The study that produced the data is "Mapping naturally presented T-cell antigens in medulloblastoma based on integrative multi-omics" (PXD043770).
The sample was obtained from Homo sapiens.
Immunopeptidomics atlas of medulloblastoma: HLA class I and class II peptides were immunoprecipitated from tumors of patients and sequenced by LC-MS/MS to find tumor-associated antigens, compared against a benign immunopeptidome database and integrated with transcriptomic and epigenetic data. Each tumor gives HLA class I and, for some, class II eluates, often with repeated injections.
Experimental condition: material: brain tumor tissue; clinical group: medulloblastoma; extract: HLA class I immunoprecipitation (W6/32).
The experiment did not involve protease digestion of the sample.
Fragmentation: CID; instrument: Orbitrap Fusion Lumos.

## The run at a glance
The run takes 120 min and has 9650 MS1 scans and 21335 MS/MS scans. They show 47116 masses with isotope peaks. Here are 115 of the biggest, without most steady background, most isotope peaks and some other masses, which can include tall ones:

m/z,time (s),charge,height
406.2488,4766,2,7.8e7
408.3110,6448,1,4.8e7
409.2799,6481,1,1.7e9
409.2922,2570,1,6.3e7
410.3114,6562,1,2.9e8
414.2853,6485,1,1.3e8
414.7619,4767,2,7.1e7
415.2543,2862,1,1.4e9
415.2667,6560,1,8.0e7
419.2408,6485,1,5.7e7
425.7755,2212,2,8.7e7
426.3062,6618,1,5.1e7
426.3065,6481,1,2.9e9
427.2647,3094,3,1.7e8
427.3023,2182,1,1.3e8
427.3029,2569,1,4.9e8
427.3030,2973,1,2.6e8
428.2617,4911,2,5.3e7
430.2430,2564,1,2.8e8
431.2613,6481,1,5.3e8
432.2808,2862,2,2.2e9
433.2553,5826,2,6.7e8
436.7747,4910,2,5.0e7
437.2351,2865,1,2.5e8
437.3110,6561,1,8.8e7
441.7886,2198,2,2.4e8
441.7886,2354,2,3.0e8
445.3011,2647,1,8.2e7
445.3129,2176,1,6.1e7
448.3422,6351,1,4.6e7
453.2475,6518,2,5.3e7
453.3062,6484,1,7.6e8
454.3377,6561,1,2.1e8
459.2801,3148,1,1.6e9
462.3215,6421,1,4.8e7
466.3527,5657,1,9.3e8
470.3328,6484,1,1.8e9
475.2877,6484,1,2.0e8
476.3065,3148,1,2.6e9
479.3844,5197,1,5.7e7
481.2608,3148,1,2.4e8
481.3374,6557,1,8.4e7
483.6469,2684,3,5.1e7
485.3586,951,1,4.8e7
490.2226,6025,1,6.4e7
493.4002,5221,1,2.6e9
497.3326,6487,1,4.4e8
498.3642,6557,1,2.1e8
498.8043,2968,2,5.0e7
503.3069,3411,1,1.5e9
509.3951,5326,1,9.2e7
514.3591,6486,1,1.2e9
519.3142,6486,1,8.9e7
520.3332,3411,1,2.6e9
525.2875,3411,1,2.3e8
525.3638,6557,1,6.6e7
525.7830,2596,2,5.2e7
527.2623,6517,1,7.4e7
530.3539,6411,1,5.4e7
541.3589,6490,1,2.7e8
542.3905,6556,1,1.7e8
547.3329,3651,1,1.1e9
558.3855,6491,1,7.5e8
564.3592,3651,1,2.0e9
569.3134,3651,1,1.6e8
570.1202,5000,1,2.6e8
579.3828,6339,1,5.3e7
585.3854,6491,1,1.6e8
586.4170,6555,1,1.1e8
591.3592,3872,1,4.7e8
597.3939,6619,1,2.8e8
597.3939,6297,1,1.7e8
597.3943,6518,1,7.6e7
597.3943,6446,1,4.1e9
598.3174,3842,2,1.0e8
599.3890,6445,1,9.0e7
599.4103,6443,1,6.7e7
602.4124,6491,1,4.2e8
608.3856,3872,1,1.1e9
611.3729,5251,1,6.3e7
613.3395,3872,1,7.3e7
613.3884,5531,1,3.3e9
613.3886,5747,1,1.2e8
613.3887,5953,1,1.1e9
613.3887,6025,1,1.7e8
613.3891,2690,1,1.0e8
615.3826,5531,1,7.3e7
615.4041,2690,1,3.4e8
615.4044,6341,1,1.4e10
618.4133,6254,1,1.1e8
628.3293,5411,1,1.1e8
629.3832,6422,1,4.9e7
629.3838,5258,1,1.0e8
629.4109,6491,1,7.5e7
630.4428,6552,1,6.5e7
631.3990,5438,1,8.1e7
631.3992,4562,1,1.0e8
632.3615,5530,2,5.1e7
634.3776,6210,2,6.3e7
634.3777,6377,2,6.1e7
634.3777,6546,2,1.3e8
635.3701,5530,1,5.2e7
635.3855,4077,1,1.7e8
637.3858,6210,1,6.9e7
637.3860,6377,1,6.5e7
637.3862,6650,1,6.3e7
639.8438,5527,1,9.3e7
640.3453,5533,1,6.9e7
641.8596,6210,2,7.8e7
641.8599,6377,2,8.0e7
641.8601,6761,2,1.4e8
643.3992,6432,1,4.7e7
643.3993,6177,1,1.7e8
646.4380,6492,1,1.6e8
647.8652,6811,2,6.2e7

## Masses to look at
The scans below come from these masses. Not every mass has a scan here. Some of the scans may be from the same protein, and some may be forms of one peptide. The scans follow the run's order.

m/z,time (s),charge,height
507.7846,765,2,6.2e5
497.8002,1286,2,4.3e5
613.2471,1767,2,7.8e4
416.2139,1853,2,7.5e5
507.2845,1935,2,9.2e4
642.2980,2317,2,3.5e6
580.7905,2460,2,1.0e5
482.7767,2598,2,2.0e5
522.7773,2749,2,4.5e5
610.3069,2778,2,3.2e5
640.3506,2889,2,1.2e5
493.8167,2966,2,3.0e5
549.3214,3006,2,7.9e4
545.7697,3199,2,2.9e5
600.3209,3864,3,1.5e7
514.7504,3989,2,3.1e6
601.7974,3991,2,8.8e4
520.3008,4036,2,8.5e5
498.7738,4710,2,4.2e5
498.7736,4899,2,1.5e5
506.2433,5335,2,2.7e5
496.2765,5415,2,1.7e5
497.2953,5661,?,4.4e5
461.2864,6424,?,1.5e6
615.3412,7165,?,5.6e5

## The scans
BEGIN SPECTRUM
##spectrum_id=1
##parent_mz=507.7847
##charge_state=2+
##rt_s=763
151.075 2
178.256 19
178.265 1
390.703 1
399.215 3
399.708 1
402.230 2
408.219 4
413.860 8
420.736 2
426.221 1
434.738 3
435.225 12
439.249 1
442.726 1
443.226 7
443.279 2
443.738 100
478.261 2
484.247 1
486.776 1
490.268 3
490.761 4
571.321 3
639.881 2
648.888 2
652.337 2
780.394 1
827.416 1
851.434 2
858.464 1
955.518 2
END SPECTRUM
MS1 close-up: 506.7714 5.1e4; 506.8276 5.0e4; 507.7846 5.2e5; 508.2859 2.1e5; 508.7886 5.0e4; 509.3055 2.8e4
Potential peptides:
  RMRGPAQAK [high, 90%]
From: Keratinocyte-associated transmembrane protein 2 (KCT2, Q8NC54) (or a close relative)
Fragment matches: y6 571.321, y8 858.464, b7++ 399.215, b8++ 434.738, b4-NH3 484.247, b6-NH3 652.337, b7-NH3 780.394, b7-NH3++ 390.703, b8-NH3 851.434, b8-NH3++ 426.221

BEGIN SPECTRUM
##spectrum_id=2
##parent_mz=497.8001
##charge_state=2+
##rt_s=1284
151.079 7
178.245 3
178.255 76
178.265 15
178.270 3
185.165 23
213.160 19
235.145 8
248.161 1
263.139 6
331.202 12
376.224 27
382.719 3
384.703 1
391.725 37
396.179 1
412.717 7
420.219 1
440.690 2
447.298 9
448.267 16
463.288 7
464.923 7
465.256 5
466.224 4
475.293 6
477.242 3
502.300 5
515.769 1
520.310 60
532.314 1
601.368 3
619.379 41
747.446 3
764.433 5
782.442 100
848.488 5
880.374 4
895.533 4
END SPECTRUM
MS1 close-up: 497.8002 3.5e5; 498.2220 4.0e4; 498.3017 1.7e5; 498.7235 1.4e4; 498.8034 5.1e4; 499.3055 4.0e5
Potential peptides:
  VLYVGSKTK [very high, 99%]
From: Alpha-synuclein (SNCA, P37840)
Fragment matches: y2 248.161, y4 463.288, y5 520.310, y6 619.379, y7 782.442, y7++ 391.725, y8 895.533, y8++ 448.267, b2 213.160, b3 376.224, b4 475.293, b5 532.314, b7 747.446, b8 848.488, y5-H2O 502.300, y6-H2O 601.368, y7-H2O 764.433, y7-H2O++ 382.719, a2 185.165, a4 447.298, int. YV-CO 235.145, int. YV 263.139

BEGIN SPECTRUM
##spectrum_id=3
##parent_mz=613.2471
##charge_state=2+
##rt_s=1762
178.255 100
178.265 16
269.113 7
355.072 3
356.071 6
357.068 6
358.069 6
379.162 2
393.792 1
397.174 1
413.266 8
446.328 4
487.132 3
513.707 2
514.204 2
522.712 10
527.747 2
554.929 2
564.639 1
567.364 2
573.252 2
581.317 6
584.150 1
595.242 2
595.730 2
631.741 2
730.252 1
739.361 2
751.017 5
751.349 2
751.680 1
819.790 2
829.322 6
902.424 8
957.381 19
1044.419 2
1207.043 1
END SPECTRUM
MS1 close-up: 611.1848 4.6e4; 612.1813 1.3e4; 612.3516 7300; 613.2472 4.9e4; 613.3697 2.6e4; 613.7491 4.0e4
Potential peptides:
  TMYGQM[+15.9949]TAGSY [low, 55%]
  TM[+15.9949]YGQMTAGSY [very low, 35%]
From: Urocanate hydratase (UROC1, Q96N76)
Fragment matches for the leading candidate: y2 269.113, y4 397.174, b7 829.322, b9 957.381, b10 1044.419, y4-H2O 379.162

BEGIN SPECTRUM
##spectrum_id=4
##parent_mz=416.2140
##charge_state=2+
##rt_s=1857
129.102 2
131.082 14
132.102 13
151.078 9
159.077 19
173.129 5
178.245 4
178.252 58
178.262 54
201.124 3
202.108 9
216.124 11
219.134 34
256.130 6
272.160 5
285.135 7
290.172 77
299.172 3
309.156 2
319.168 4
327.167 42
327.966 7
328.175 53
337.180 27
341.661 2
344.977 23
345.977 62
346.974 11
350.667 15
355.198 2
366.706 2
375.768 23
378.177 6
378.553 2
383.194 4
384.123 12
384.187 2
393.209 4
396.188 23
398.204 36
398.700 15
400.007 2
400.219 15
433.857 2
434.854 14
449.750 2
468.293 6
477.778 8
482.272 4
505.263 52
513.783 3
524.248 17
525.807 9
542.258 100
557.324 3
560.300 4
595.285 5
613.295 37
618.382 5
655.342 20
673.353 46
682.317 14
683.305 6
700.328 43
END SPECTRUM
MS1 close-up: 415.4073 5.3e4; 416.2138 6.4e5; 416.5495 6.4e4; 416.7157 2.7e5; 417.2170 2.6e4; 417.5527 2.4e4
Potential peptides:
  SAPASQASL [very high, 99%]
From: Nuclear mitotic apparatus protein 1 (NUMA1, Q14980)
Fragment matches: y1 132.102, y2 219.134, y3 290.172, y5 505.263, y7 673.353, b2 159.077, b3 256.130, b4 327.167, b6 542.258, b7 613.295, b8 700.328, y2-H2O 201.124, y3-H2O 272.160, y4-H2O 400.219, y7-H2O 655.342, b4-H2O 309.156, b5-H2O 396.188, b6-H2O 524.248, b7-H2O 595.285, b8-H2O 682.317, b8-NH3 683.305, a2 131.082, a4 299.172, int. PASQ 384.187

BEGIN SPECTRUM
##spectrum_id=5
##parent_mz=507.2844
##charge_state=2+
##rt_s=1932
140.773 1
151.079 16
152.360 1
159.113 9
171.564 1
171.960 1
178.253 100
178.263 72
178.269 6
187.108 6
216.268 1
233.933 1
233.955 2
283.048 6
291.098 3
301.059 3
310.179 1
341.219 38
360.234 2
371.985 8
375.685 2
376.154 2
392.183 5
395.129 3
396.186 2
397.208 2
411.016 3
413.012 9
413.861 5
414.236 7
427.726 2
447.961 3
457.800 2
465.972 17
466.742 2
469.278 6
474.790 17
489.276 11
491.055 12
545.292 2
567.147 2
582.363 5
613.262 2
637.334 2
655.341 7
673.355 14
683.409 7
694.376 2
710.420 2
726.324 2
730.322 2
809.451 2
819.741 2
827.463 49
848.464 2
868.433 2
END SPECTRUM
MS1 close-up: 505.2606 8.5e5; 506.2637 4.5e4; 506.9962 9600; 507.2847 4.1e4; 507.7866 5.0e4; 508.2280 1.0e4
Potential peptides:
  SVGSTLQPPK [very high, 99%]
From: Adenomatous polyposis coli protein 2 (APC2, O95996)
Fragment matches: y3 341.219, y4 469.278, y5 582.363, y6 683.409, y8 827.463, y8++ 414.236, b2 187.108, b6 545.292, b7 673.355, y8-H2O 809.451, b7-H2O 655.341, a2 159.113

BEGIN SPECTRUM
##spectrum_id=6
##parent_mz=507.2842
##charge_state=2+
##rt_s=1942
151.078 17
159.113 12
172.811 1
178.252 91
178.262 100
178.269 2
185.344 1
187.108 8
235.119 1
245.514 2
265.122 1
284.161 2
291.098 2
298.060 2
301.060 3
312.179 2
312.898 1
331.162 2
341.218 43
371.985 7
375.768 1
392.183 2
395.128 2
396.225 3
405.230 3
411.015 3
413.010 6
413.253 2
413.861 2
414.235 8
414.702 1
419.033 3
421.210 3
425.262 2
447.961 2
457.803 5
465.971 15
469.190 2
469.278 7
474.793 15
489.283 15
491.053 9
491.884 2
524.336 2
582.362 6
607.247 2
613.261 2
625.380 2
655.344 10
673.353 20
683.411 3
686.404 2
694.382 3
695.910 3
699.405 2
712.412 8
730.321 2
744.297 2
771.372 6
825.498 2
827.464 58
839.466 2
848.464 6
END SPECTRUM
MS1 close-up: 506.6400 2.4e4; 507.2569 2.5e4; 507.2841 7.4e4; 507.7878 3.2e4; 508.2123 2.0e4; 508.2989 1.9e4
Same precursor as scan 5 and at about the same time. Shared peaks include scan 5's b2, b7, y3, y4, y5, y6, y8 and y8++.
Potential peptides:
  SVGSTLQPPK [very high, 99%]
From: Adenomatous polyposis coli protein 2 (APC2, O95996)
Fragment matches: y3 341.218, y4 469.278, y5 582.362, y6 683.411, y8 827.464, y8++ 414.235, b2 187.108, b4 331.162, b7 673.353, y8-H2O++ 405.230, b7-H2O 655.344, a2 159.113

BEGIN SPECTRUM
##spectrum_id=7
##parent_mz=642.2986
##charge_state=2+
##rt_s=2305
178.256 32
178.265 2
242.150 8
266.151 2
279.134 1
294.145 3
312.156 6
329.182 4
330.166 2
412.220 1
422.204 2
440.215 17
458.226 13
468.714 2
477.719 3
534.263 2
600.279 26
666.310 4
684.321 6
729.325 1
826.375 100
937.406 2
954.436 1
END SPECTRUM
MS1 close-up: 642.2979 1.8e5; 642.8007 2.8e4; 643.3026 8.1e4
Potential peptides:
  ESLQPEPSHPY [very high, 99%]
From: Spectrin beta chain, erythrocytic (SPTB, P11277)
Fragment matches: y2 279.134, y5 600.279, y6 729.325, y7 826.375, y8 954.436, y8++ 477.719, y9++ 534.263, b3 330.166, b4 458.226, b6 684.321, y8-NH3 937.406, y8-H2O++ 468.714, b3-H2O 312.156, b4-H2O 440.215, b6-H2O 666.310, int. LQ 242.150, int. SLQ 329.182

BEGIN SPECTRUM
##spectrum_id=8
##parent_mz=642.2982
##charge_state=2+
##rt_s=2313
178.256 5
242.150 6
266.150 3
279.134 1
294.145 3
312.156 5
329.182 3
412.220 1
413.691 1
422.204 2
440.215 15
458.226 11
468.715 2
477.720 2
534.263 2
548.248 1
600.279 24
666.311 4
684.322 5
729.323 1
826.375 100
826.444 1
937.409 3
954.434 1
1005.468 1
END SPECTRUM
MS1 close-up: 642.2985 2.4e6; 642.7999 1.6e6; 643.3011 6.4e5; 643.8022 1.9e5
Same precursor as scan 7 and at about the same time. The peaks in common include that scan's b6, y2, y5, y6, y7, y8, y8++ and y9++.
Potential peptides:
  ESLQPEPSHPY [very high, 99%]
From: Spectrin beta chain, erythrocytic (SPTB, P11277)
Fragment matches: y2 279.134, y5 600.279, y6 729.323, y7 826.375, y7++ 413.691, y8 954.434, y8++ 477.720, y9++ 534.263, b4 458.226, b6 684.322, b9 1005.468, y8-NH3 937.409, y8-H2O++ 468.715, b3-H2O 312.156, b4-H2O 440.215, b6-H2O 666.311, int. LQ 242.150, int. SLQ 329.182, int. PEPSH 548.248

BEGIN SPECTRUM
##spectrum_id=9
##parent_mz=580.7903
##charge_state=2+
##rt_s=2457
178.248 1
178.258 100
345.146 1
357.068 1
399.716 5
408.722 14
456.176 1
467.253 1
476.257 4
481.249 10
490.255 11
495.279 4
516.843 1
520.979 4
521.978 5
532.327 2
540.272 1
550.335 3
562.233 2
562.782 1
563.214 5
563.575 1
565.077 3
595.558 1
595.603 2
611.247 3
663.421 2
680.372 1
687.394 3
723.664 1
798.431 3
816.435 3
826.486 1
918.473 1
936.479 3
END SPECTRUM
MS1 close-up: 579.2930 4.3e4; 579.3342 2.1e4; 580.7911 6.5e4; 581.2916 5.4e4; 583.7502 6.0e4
Potential peptides:
  HSVLIHEYY [very high, 99%]
From: Eukaryotic translation initiation factor 3 subunit F (EIF3F, O00303)
Fragment matches: y2 345.146, y4 611.247, y7 936.479, b5 550.335, b6 687.394, b7 816.435, b7++ 408.722, b8++ 490.255, y3-H2O 456.176, y7-H2O 918.473, b5-H2O 532.327, b7-H2O 798.431, b7-H2O++ 399.716, b8-H2O++ 481.249

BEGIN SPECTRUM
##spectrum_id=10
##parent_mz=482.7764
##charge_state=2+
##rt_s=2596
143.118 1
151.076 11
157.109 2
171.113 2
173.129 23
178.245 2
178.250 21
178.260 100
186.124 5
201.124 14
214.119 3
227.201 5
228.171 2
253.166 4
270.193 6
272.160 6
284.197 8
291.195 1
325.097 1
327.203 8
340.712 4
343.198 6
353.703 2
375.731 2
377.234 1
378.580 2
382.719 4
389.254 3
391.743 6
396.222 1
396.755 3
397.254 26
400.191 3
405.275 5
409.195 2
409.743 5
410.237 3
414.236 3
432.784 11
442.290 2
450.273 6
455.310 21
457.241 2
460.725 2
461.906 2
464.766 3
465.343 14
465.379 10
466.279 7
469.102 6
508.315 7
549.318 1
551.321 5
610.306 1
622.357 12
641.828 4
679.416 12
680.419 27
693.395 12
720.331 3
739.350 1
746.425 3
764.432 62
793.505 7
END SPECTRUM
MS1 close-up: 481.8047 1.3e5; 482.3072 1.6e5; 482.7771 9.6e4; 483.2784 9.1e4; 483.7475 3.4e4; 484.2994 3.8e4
Potential peptides:
  SIAAATGFVK [very high, 99%]
From: Alpha-synuclein (SNCA, P37840)
Fragment matches: y4 450.273, y5 551.321, y6 622.357, y7 693.395, y8 764.432, y8++ 382.719, b2 201.124, b3 272.160, b4 343.198, b5 414.236, y2-H2O 228.171, y8-H2O 746.425, b5-H2O 396.222, a2 173.129, int. AAA 214.119, int. IAAA 327.203

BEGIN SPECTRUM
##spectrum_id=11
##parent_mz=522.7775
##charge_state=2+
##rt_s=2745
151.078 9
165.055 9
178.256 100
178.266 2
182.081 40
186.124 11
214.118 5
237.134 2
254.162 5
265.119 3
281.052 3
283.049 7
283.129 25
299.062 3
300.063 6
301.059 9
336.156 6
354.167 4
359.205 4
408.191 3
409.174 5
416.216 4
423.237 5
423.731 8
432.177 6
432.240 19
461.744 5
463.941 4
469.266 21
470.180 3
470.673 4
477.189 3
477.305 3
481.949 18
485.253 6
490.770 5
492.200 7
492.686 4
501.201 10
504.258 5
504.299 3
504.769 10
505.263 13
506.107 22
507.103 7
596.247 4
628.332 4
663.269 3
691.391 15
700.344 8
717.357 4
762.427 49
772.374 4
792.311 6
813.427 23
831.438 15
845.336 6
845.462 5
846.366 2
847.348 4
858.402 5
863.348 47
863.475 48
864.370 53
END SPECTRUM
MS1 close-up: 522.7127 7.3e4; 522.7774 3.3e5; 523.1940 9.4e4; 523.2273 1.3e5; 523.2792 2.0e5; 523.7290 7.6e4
Potential peptides:
  NVIHNLATY [very high, 99%]
From: ORM1-like protein 2 (ORMDL2, Q53FV1)
Fragment matches: y1 182.081, y2 283.129, y3 354.167, y7 831.438, b2 214.118, b6 691.391, b7 762.427, b8 863.475, b8++ 432.240, y2-H2O 265.119, y3-H2O 336.156, y6-H2O 700.344, y7-H2O 813.427, b8-H2O 845.462, b8-H2O++ 423.237, b8-NH3++ 423.731, a2 186.124

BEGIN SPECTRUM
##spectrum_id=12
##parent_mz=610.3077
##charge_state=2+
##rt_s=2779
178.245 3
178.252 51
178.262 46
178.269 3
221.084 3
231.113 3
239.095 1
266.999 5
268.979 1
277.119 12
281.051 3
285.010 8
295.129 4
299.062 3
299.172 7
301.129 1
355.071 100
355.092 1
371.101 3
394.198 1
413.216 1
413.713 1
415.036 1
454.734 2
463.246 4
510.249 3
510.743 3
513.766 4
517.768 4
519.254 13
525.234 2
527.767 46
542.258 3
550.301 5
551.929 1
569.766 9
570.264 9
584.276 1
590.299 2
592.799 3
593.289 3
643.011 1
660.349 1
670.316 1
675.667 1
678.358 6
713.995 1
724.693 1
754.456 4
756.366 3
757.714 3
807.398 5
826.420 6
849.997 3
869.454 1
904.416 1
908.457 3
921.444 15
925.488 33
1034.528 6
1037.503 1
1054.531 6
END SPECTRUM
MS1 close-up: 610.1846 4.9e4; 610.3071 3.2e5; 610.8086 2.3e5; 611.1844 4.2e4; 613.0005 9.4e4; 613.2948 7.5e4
Potential peptides:
  NALNEQRVEF [very high, 99%]
From: Nuclear mitotic apparatus protein 1 (NUMA1, Q14980)
Fragment matches: y2 295.129, y3 394.198, y4 550.301, y5 678.358, y6 807.398, y7 921.444, y8 1034.528, y8++ 517.768, b3 299.172, b4 413.216, b5 542.258, b6 670.316, b7 826.420, b7++ 413.713, b8 925.488, b8++ 463.246, b9 1054.531, b9++ 527.767, y2-H2O 277.119, y5-H2O 660.349, y7-NH3 904.416, b5-NH3 525.234, b8-NH3 908.457, b8-NH3++ 454.734, b9-NH3 1037.503, b9-NH3++ 519.254

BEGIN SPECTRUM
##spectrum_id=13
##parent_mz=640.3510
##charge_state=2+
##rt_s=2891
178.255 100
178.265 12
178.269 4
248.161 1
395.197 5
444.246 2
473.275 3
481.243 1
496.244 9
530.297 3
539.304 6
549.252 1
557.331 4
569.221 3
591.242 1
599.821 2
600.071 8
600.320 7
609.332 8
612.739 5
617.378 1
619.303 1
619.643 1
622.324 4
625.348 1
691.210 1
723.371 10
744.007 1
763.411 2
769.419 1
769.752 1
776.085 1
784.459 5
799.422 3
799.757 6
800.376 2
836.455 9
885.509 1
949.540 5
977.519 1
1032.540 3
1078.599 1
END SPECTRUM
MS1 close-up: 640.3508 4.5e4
Potential peptides:
  TTQIINITM[+15.9949]TK [very high, 99%]
From: Nuclear mitotic apparatus protein 1 (NUMA1, Q14980)
Fragment matches: y2 248.161, y3 395.197, y4 496.244, y5 609.332, y6 723.371, y7 836.455, y8 949.540, y9++ 539.304, b4 444.246, b5 557.331, b7 784.459, b8 885.509, b9 1032.540, y9-H2O++ 530.297

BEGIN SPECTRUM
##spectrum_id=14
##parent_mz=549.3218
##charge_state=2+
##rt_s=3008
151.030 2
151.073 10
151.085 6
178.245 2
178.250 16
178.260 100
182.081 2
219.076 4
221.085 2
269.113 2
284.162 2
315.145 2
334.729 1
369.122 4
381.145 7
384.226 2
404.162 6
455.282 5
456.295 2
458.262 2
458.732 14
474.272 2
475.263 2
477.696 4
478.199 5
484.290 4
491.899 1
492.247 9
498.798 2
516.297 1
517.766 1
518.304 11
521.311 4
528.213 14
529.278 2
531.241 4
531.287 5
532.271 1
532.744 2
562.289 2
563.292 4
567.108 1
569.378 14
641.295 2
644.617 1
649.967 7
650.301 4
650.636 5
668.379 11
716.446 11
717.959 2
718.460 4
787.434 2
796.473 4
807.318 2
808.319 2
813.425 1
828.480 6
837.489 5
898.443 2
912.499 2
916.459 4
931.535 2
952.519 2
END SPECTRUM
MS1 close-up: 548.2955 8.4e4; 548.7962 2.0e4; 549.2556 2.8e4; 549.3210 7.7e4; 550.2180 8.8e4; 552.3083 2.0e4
Potential peptides:
  TSLKFFLNK [high, 90%]
From: Rho-related BTB domain-containing protein 3 (RHOBTB3, O94955)
Fragment matches: y4 521.311, y5 668.379, y6 796.473, y7++ 455.282, y8++ 498.798, b7 837.489, b3-H2O 284.162

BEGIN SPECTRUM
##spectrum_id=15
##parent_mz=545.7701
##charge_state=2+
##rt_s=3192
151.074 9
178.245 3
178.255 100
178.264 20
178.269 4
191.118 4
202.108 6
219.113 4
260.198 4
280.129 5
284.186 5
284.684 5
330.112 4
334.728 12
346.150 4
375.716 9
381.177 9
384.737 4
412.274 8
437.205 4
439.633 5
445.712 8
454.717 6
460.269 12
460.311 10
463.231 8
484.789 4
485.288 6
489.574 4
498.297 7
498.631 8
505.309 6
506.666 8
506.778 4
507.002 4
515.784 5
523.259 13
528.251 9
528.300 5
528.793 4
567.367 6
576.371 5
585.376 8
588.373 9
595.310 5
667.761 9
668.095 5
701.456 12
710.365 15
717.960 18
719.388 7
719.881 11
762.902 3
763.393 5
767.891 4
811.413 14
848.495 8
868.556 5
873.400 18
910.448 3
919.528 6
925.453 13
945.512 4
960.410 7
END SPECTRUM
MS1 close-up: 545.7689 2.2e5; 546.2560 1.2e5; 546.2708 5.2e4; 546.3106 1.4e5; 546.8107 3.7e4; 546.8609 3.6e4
Potential peptides:
  YPHVNVTNF [high, 85%]
From: Spectrin beta chain, erythrocytic (SPTB, P11277)
Fragment matches: y2 280.129, y3 381.177, b6 710.365, b7 811.413, b8 925.453, b8++ 463.231, y8-NH3 910.448, b8-NH3++ 454.717
Further peaks fit a co-eluting peptide: ATAM[+15.9949]LQSLLK (2+), giving y2 260.198, y4 460.311, y5 588.373, y6 701.456, y7 848.495, y8 919.528, b9 945.512

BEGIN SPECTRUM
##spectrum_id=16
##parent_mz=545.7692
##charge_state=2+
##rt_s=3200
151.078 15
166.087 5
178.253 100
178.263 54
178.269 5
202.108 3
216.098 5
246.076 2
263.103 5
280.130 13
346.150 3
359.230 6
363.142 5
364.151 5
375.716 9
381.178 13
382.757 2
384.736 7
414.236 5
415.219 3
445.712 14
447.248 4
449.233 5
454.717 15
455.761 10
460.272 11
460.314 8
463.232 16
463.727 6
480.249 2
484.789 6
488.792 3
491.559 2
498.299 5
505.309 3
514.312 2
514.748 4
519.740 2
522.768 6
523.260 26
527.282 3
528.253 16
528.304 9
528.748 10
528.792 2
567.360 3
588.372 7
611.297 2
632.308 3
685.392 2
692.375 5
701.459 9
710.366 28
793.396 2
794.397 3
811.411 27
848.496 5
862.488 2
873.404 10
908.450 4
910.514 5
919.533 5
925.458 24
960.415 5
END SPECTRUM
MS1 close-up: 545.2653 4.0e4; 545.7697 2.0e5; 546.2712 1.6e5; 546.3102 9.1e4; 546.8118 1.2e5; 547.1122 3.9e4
Same precursor as scan 15 and at about the same time. The peaks in common include that scan's b6, b7, b8, b8++, y2 and y3.
Potential peptides:
  YPHVNVTNF [very high, 99%]
From: Spectrin beta chain, erythrocytic (SPTB, P11277)
Fragment matches: y1 166.087, y2 280.130, y3 381.178, y4 480.249, b5 611.297, b6 710.366, b7 811.411, b8 925.458, b8++ 463.232, y2-NH3 263.103, y3-NH3 364.151, b7-H2O 793.396, b8-NH3++ 454.717, int. VNVT 414.236
Further peaks fit a co-eluting peptide: ATAM[+15.9949]LQSLLK (2+), giving y4 460.314, y5 588.372, b6 632.308, y6 701.459, y7 848.496, y8 919.533

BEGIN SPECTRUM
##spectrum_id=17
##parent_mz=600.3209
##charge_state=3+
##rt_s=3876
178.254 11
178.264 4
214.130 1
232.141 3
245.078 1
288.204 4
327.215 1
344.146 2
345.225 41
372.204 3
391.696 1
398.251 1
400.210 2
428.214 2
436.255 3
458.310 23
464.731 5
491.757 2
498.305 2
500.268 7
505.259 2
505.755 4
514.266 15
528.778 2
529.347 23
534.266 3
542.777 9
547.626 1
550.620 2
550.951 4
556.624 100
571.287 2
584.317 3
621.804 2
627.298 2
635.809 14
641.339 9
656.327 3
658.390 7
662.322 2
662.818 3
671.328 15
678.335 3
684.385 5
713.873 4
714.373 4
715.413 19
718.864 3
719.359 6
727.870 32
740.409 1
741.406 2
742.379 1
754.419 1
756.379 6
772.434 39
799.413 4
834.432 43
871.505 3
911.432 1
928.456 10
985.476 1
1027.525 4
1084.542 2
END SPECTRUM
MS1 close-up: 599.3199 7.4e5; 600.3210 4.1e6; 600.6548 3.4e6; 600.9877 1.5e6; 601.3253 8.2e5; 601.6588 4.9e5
Potential peptides: not identified

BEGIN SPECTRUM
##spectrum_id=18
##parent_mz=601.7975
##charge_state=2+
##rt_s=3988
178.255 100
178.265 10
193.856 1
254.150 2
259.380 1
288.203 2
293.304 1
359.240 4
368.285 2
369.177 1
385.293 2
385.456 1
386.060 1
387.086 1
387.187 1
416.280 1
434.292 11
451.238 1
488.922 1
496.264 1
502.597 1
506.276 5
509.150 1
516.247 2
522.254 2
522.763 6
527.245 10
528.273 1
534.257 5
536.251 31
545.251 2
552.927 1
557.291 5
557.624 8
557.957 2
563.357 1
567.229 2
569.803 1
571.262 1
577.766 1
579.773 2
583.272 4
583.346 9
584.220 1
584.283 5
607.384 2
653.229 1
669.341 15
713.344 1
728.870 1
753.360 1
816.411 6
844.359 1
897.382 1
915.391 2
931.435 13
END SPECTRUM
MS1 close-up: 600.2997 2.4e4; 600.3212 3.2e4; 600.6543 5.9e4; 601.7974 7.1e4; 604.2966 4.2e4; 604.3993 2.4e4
Potential peptides:
  GTLDFYM[+15.9949]ARL [very high, 99%]
From: SWI/SNF-related matrix-associated actin-dependent regulator of chromatin subfamily E member 1-related (HMG20B, Q9P0W2)
Fragment matches: y2 288.203, y3 359.240, y4 506.276, y5 669.341, y6 816.411, y7 931.435, y8++ 522.763, b4 387.187, b5 534.257, b7 844.359, b8 915.391, b9++ 536.251, b3-H2O 254.150, b4-H2O 369.177, b5-H2O 516.247, b8-H2O 897.382, b9-H2O++ 527.245, p-CH4SO++ 569.803

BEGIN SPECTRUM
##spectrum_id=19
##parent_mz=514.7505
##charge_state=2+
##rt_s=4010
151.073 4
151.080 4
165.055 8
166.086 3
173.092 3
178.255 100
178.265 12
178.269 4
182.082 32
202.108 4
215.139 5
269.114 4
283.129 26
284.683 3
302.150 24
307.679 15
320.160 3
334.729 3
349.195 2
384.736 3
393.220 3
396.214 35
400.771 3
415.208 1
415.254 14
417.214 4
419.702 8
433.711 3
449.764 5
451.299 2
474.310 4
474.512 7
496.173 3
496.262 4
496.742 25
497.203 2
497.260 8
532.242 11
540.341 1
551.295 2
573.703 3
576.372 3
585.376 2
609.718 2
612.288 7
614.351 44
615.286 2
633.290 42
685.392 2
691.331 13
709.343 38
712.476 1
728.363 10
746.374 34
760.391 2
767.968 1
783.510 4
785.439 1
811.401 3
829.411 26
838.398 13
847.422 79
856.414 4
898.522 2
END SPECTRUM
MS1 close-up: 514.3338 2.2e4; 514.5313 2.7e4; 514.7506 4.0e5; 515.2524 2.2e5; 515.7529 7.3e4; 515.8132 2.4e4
Potential peptides:
  ATFPDTLTY [very high, 99%]
From: Integrin alpha-6 (ITGA6, P23229)
Fragment matches: y1 182.082, y2 283.129, y3 396.214, y4 497.260, y5 612.288, y6 709.343, y7 856.414, b2 173.092, b3 320.160, b4 417.214, b5 532.242, b6 633.290, b7 746.374, b8 847.422, y6-H2O 691.331, y7-H2O 838.398, b3-H2O 302.150, b7-H2O 728.363, b8-H2O 829.411, int. TL 215.139

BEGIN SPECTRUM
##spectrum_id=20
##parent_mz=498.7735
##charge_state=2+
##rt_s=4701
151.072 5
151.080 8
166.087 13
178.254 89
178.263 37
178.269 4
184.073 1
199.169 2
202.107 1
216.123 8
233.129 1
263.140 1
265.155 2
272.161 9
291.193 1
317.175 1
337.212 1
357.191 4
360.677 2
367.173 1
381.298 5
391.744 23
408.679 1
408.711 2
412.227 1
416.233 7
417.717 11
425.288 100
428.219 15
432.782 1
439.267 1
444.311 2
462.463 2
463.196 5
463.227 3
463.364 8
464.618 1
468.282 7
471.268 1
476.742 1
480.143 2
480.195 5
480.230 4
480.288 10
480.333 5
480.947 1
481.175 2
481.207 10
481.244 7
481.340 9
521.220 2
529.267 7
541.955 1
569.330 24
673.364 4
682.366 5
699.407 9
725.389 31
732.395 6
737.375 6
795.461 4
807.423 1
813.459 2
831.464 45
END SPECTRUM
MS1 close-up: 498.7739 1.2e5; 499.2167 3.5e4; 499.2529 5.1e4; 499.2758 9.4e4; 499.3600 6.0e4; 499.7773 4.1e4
Potential peptides:
  SAIPVTYVF [very high, 99%]
From: Transmembrane 6 superfamily member 1 (TM6SF1, Q9BZW5)
Fragment matches: y1 166.087, y2 265.155, y3 428.219, y4 529.267, y6 725.389, b3 272.161, b5 468.282, b6 569.330, b7 732.395, b8 831.464, b8-H2O 813.459

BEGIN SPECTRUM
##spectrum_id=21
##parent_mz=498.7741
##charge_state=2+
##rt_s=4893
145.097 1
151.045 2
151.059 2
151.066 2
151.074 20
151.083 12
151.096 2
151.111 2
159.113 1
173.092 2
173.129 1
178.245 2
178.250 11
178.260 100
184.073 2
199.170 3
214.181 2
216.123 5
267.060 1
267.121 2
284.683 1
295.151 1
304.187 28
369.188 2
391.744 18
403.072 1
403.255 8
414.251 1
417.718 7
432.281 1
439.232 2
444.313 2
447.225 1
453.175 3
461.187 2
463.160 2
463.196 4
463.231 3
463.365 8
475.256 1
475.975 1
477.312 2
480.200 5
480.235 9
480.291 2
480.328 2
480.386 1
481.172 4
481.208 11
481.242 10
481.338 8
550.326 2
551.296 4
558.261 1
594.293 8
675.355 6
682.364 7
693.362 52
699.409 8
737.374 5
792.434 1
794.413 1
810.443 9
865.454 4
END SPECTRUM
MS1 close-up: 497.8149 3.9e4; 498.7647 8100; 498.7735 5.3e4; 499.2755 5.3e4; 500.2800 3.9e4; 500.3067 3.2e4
Potential peptides:
  SVPYFVTAL [very high, 99%]
From: Transmembrane 6 superfamily member 1 (TM6SF1, Q9BZW5)
Fragment matches: y3 304.187, y4 403.255, y5 550.326, y7 810.443, b4 447.225, b5 594.293, b6 693.362, b7 794.413, b8 865.454, y7-H2O 792.434, b6-H2O 675.355, a2 159.113

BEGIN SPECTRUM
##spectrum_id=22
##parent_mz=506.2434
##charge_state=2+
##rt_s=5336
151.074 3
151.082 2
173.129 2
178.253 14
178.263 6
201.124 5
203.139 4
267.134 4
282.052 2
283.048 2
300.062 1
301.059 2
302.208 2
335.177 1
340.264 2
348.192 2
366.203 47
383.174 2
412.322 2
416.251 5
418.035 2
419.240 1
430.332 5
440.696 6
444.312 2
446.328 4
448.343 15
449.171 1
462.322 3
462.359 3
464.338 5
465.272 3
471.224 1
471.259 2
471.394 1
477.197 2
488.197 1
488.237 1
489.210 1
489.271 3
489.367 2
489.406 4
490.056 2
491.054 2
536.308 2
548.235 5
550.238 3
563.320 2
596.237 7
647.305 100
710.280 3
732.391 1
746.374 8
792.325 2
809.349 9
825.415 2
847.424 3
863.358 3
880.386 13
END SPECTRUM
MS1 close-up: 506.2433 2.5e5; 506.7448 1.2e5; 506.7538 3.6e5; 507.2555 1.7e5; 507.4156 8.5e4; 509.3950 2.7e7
Potential peptides:
  DAFDFNVAL [very high, 99%]
From: Adaptin ear-binding coat-associated protein 2 (NECAP2, Q9NVZ3)
Fragment matches: y2 203.139, y3 302.208, y4 416.251, y5 563.320, y7 825.415, b4 449.171, b5 596.237, b6 710.280, b7 809.349, b8 880.386, b7-NH3 792.325, b8-NH3 863.358
Further peaks fit a co-eluting peptide: DFDVAVVTF (2+), giving y2 267.134, y3 366.203, y4 465.272, b4 477.197, y5 536.308, b5 548.235, b6 647.305, b7 746.374, b8 847.424

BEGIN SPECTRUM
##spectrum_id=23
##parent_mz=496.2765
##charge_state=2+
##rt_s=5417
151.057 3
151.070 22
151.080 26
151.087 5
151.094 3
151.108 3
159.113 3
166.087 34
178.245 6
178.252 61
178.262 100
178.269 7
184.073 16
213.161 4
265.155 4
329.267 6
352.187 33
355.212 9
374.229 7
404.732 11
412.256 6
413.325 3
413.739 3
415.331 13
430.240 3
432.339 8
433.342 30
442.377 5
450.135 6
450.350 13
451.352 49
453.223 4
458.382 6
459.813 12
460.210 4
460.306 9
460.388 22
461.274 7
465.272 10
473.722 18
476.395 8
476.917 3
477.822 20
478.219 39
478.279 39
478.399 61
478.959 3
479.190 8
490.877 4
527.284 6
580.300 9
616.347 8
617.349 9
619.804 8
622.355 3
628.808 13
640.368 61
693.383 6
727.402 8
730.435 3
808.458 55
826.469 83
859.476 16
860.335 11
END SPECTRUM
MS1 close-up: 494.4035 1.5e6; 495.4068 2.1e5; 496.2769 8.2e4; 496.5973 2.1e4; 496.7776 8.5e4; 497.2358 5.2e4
Potential peptides:
  NAILDLSVF [very high, 99%]
From: RNA-binding protein 43 (RBM43, Q6ZSC3)
Fragment matches: y1 166.087, y2 265.155, y3 352.187, y4 465.272, y5 580.300, y6 693.383, b4 412.256, b5 527.284, b6 640.368, b7 727.402, b8 826.469, b6-H2O 622.355, b8-H2O 808.458

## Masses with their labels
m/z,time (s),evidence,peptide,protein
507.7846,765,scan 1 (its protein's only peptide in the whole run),RMRGPAQAK,KCT2 (or a close relative) (rests on one peptide)
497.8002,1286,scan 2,VLYVGSKTK,SNCA
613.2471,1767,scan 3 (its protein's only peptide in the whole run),TMYGQM[+15.9949]TAGSY (site uncertain),UROC1 (rests on one peptide)
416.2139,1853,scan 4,SAPASQASL,NUMA1
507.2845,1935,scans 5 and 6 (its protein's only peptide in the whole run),SVGSTLQPPK,APC2 (rests on one peptide)
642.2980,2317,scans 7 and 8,ESLQPEPSHPY,SPTB
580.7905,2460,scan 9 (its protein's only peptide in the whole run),HSVLIHEYY,EIF3F (rests on one peptide)
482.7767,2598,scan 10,SIAAATGFVK,SNCA
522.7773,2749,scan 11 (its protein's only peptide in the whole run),NVIHNLATY,ORMDL2 (rests on one peptide)
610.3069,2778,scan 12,NALNEQRVEF,NUMA1
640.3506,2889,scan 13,TTQIINITM[+15.9949]TK,NUMA1
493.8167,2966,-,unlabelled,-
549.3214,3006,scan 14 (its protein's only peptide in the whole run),TSLKFFLNK,RHOBTB3 (rests on one peptide)
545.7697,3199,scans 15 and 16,YPHVNVTNF,SPTB
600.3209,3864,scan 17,unlabelled,-
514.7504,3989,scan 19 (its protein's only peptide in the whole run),ATFPDTLTY,ITGA6 (rests on one peptide)
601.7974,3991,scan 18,GTLDFYM[+15.9949]ARL,HMG20B
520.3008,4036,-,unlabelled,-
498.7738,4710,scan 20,SAIPVTYVF,TM6SF1
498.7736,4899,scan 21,SVPYFVTAL,TM6SF1
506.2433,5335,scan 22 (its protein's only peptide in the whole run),DAFDFNVAL,NECAP2 (rests on one peptide)
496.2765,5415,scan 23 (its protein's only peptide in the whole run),NAILDLSVF,RBM43 (rests on one peptide)
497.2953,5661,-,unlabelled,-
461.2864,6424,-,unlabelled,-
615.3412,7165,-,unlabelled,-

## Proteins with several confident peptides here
- Scans 2 and 10: 2 peptides of Alpha-synuclein (SNCA, P37840). These scans cover residues 37-45 and 87-96 of its 140 residues.
- Scans 4, 12 and 13: 3 peptides of Nuclear mitotic apparatus protein 1 (NUMA1, Q14980). These scans cover residues 1036-1045, 1811-1821 and 1840-1848 of its 2115 residues.
- Scans 7, 8, 15 and 16: 2 peptides of Spectrin beta chain, erythrocytic (SPTB, P11277). These scans cover residues 190-198 and 2127-2137 of its 2137 residues.
- Scans 20 and 21: 2 peptides of Transmembrane 6 superfamily member 1 (TM6SF1, Q9BZW5). These scans cover residues 15-23 and 275-283 of its 370 residues.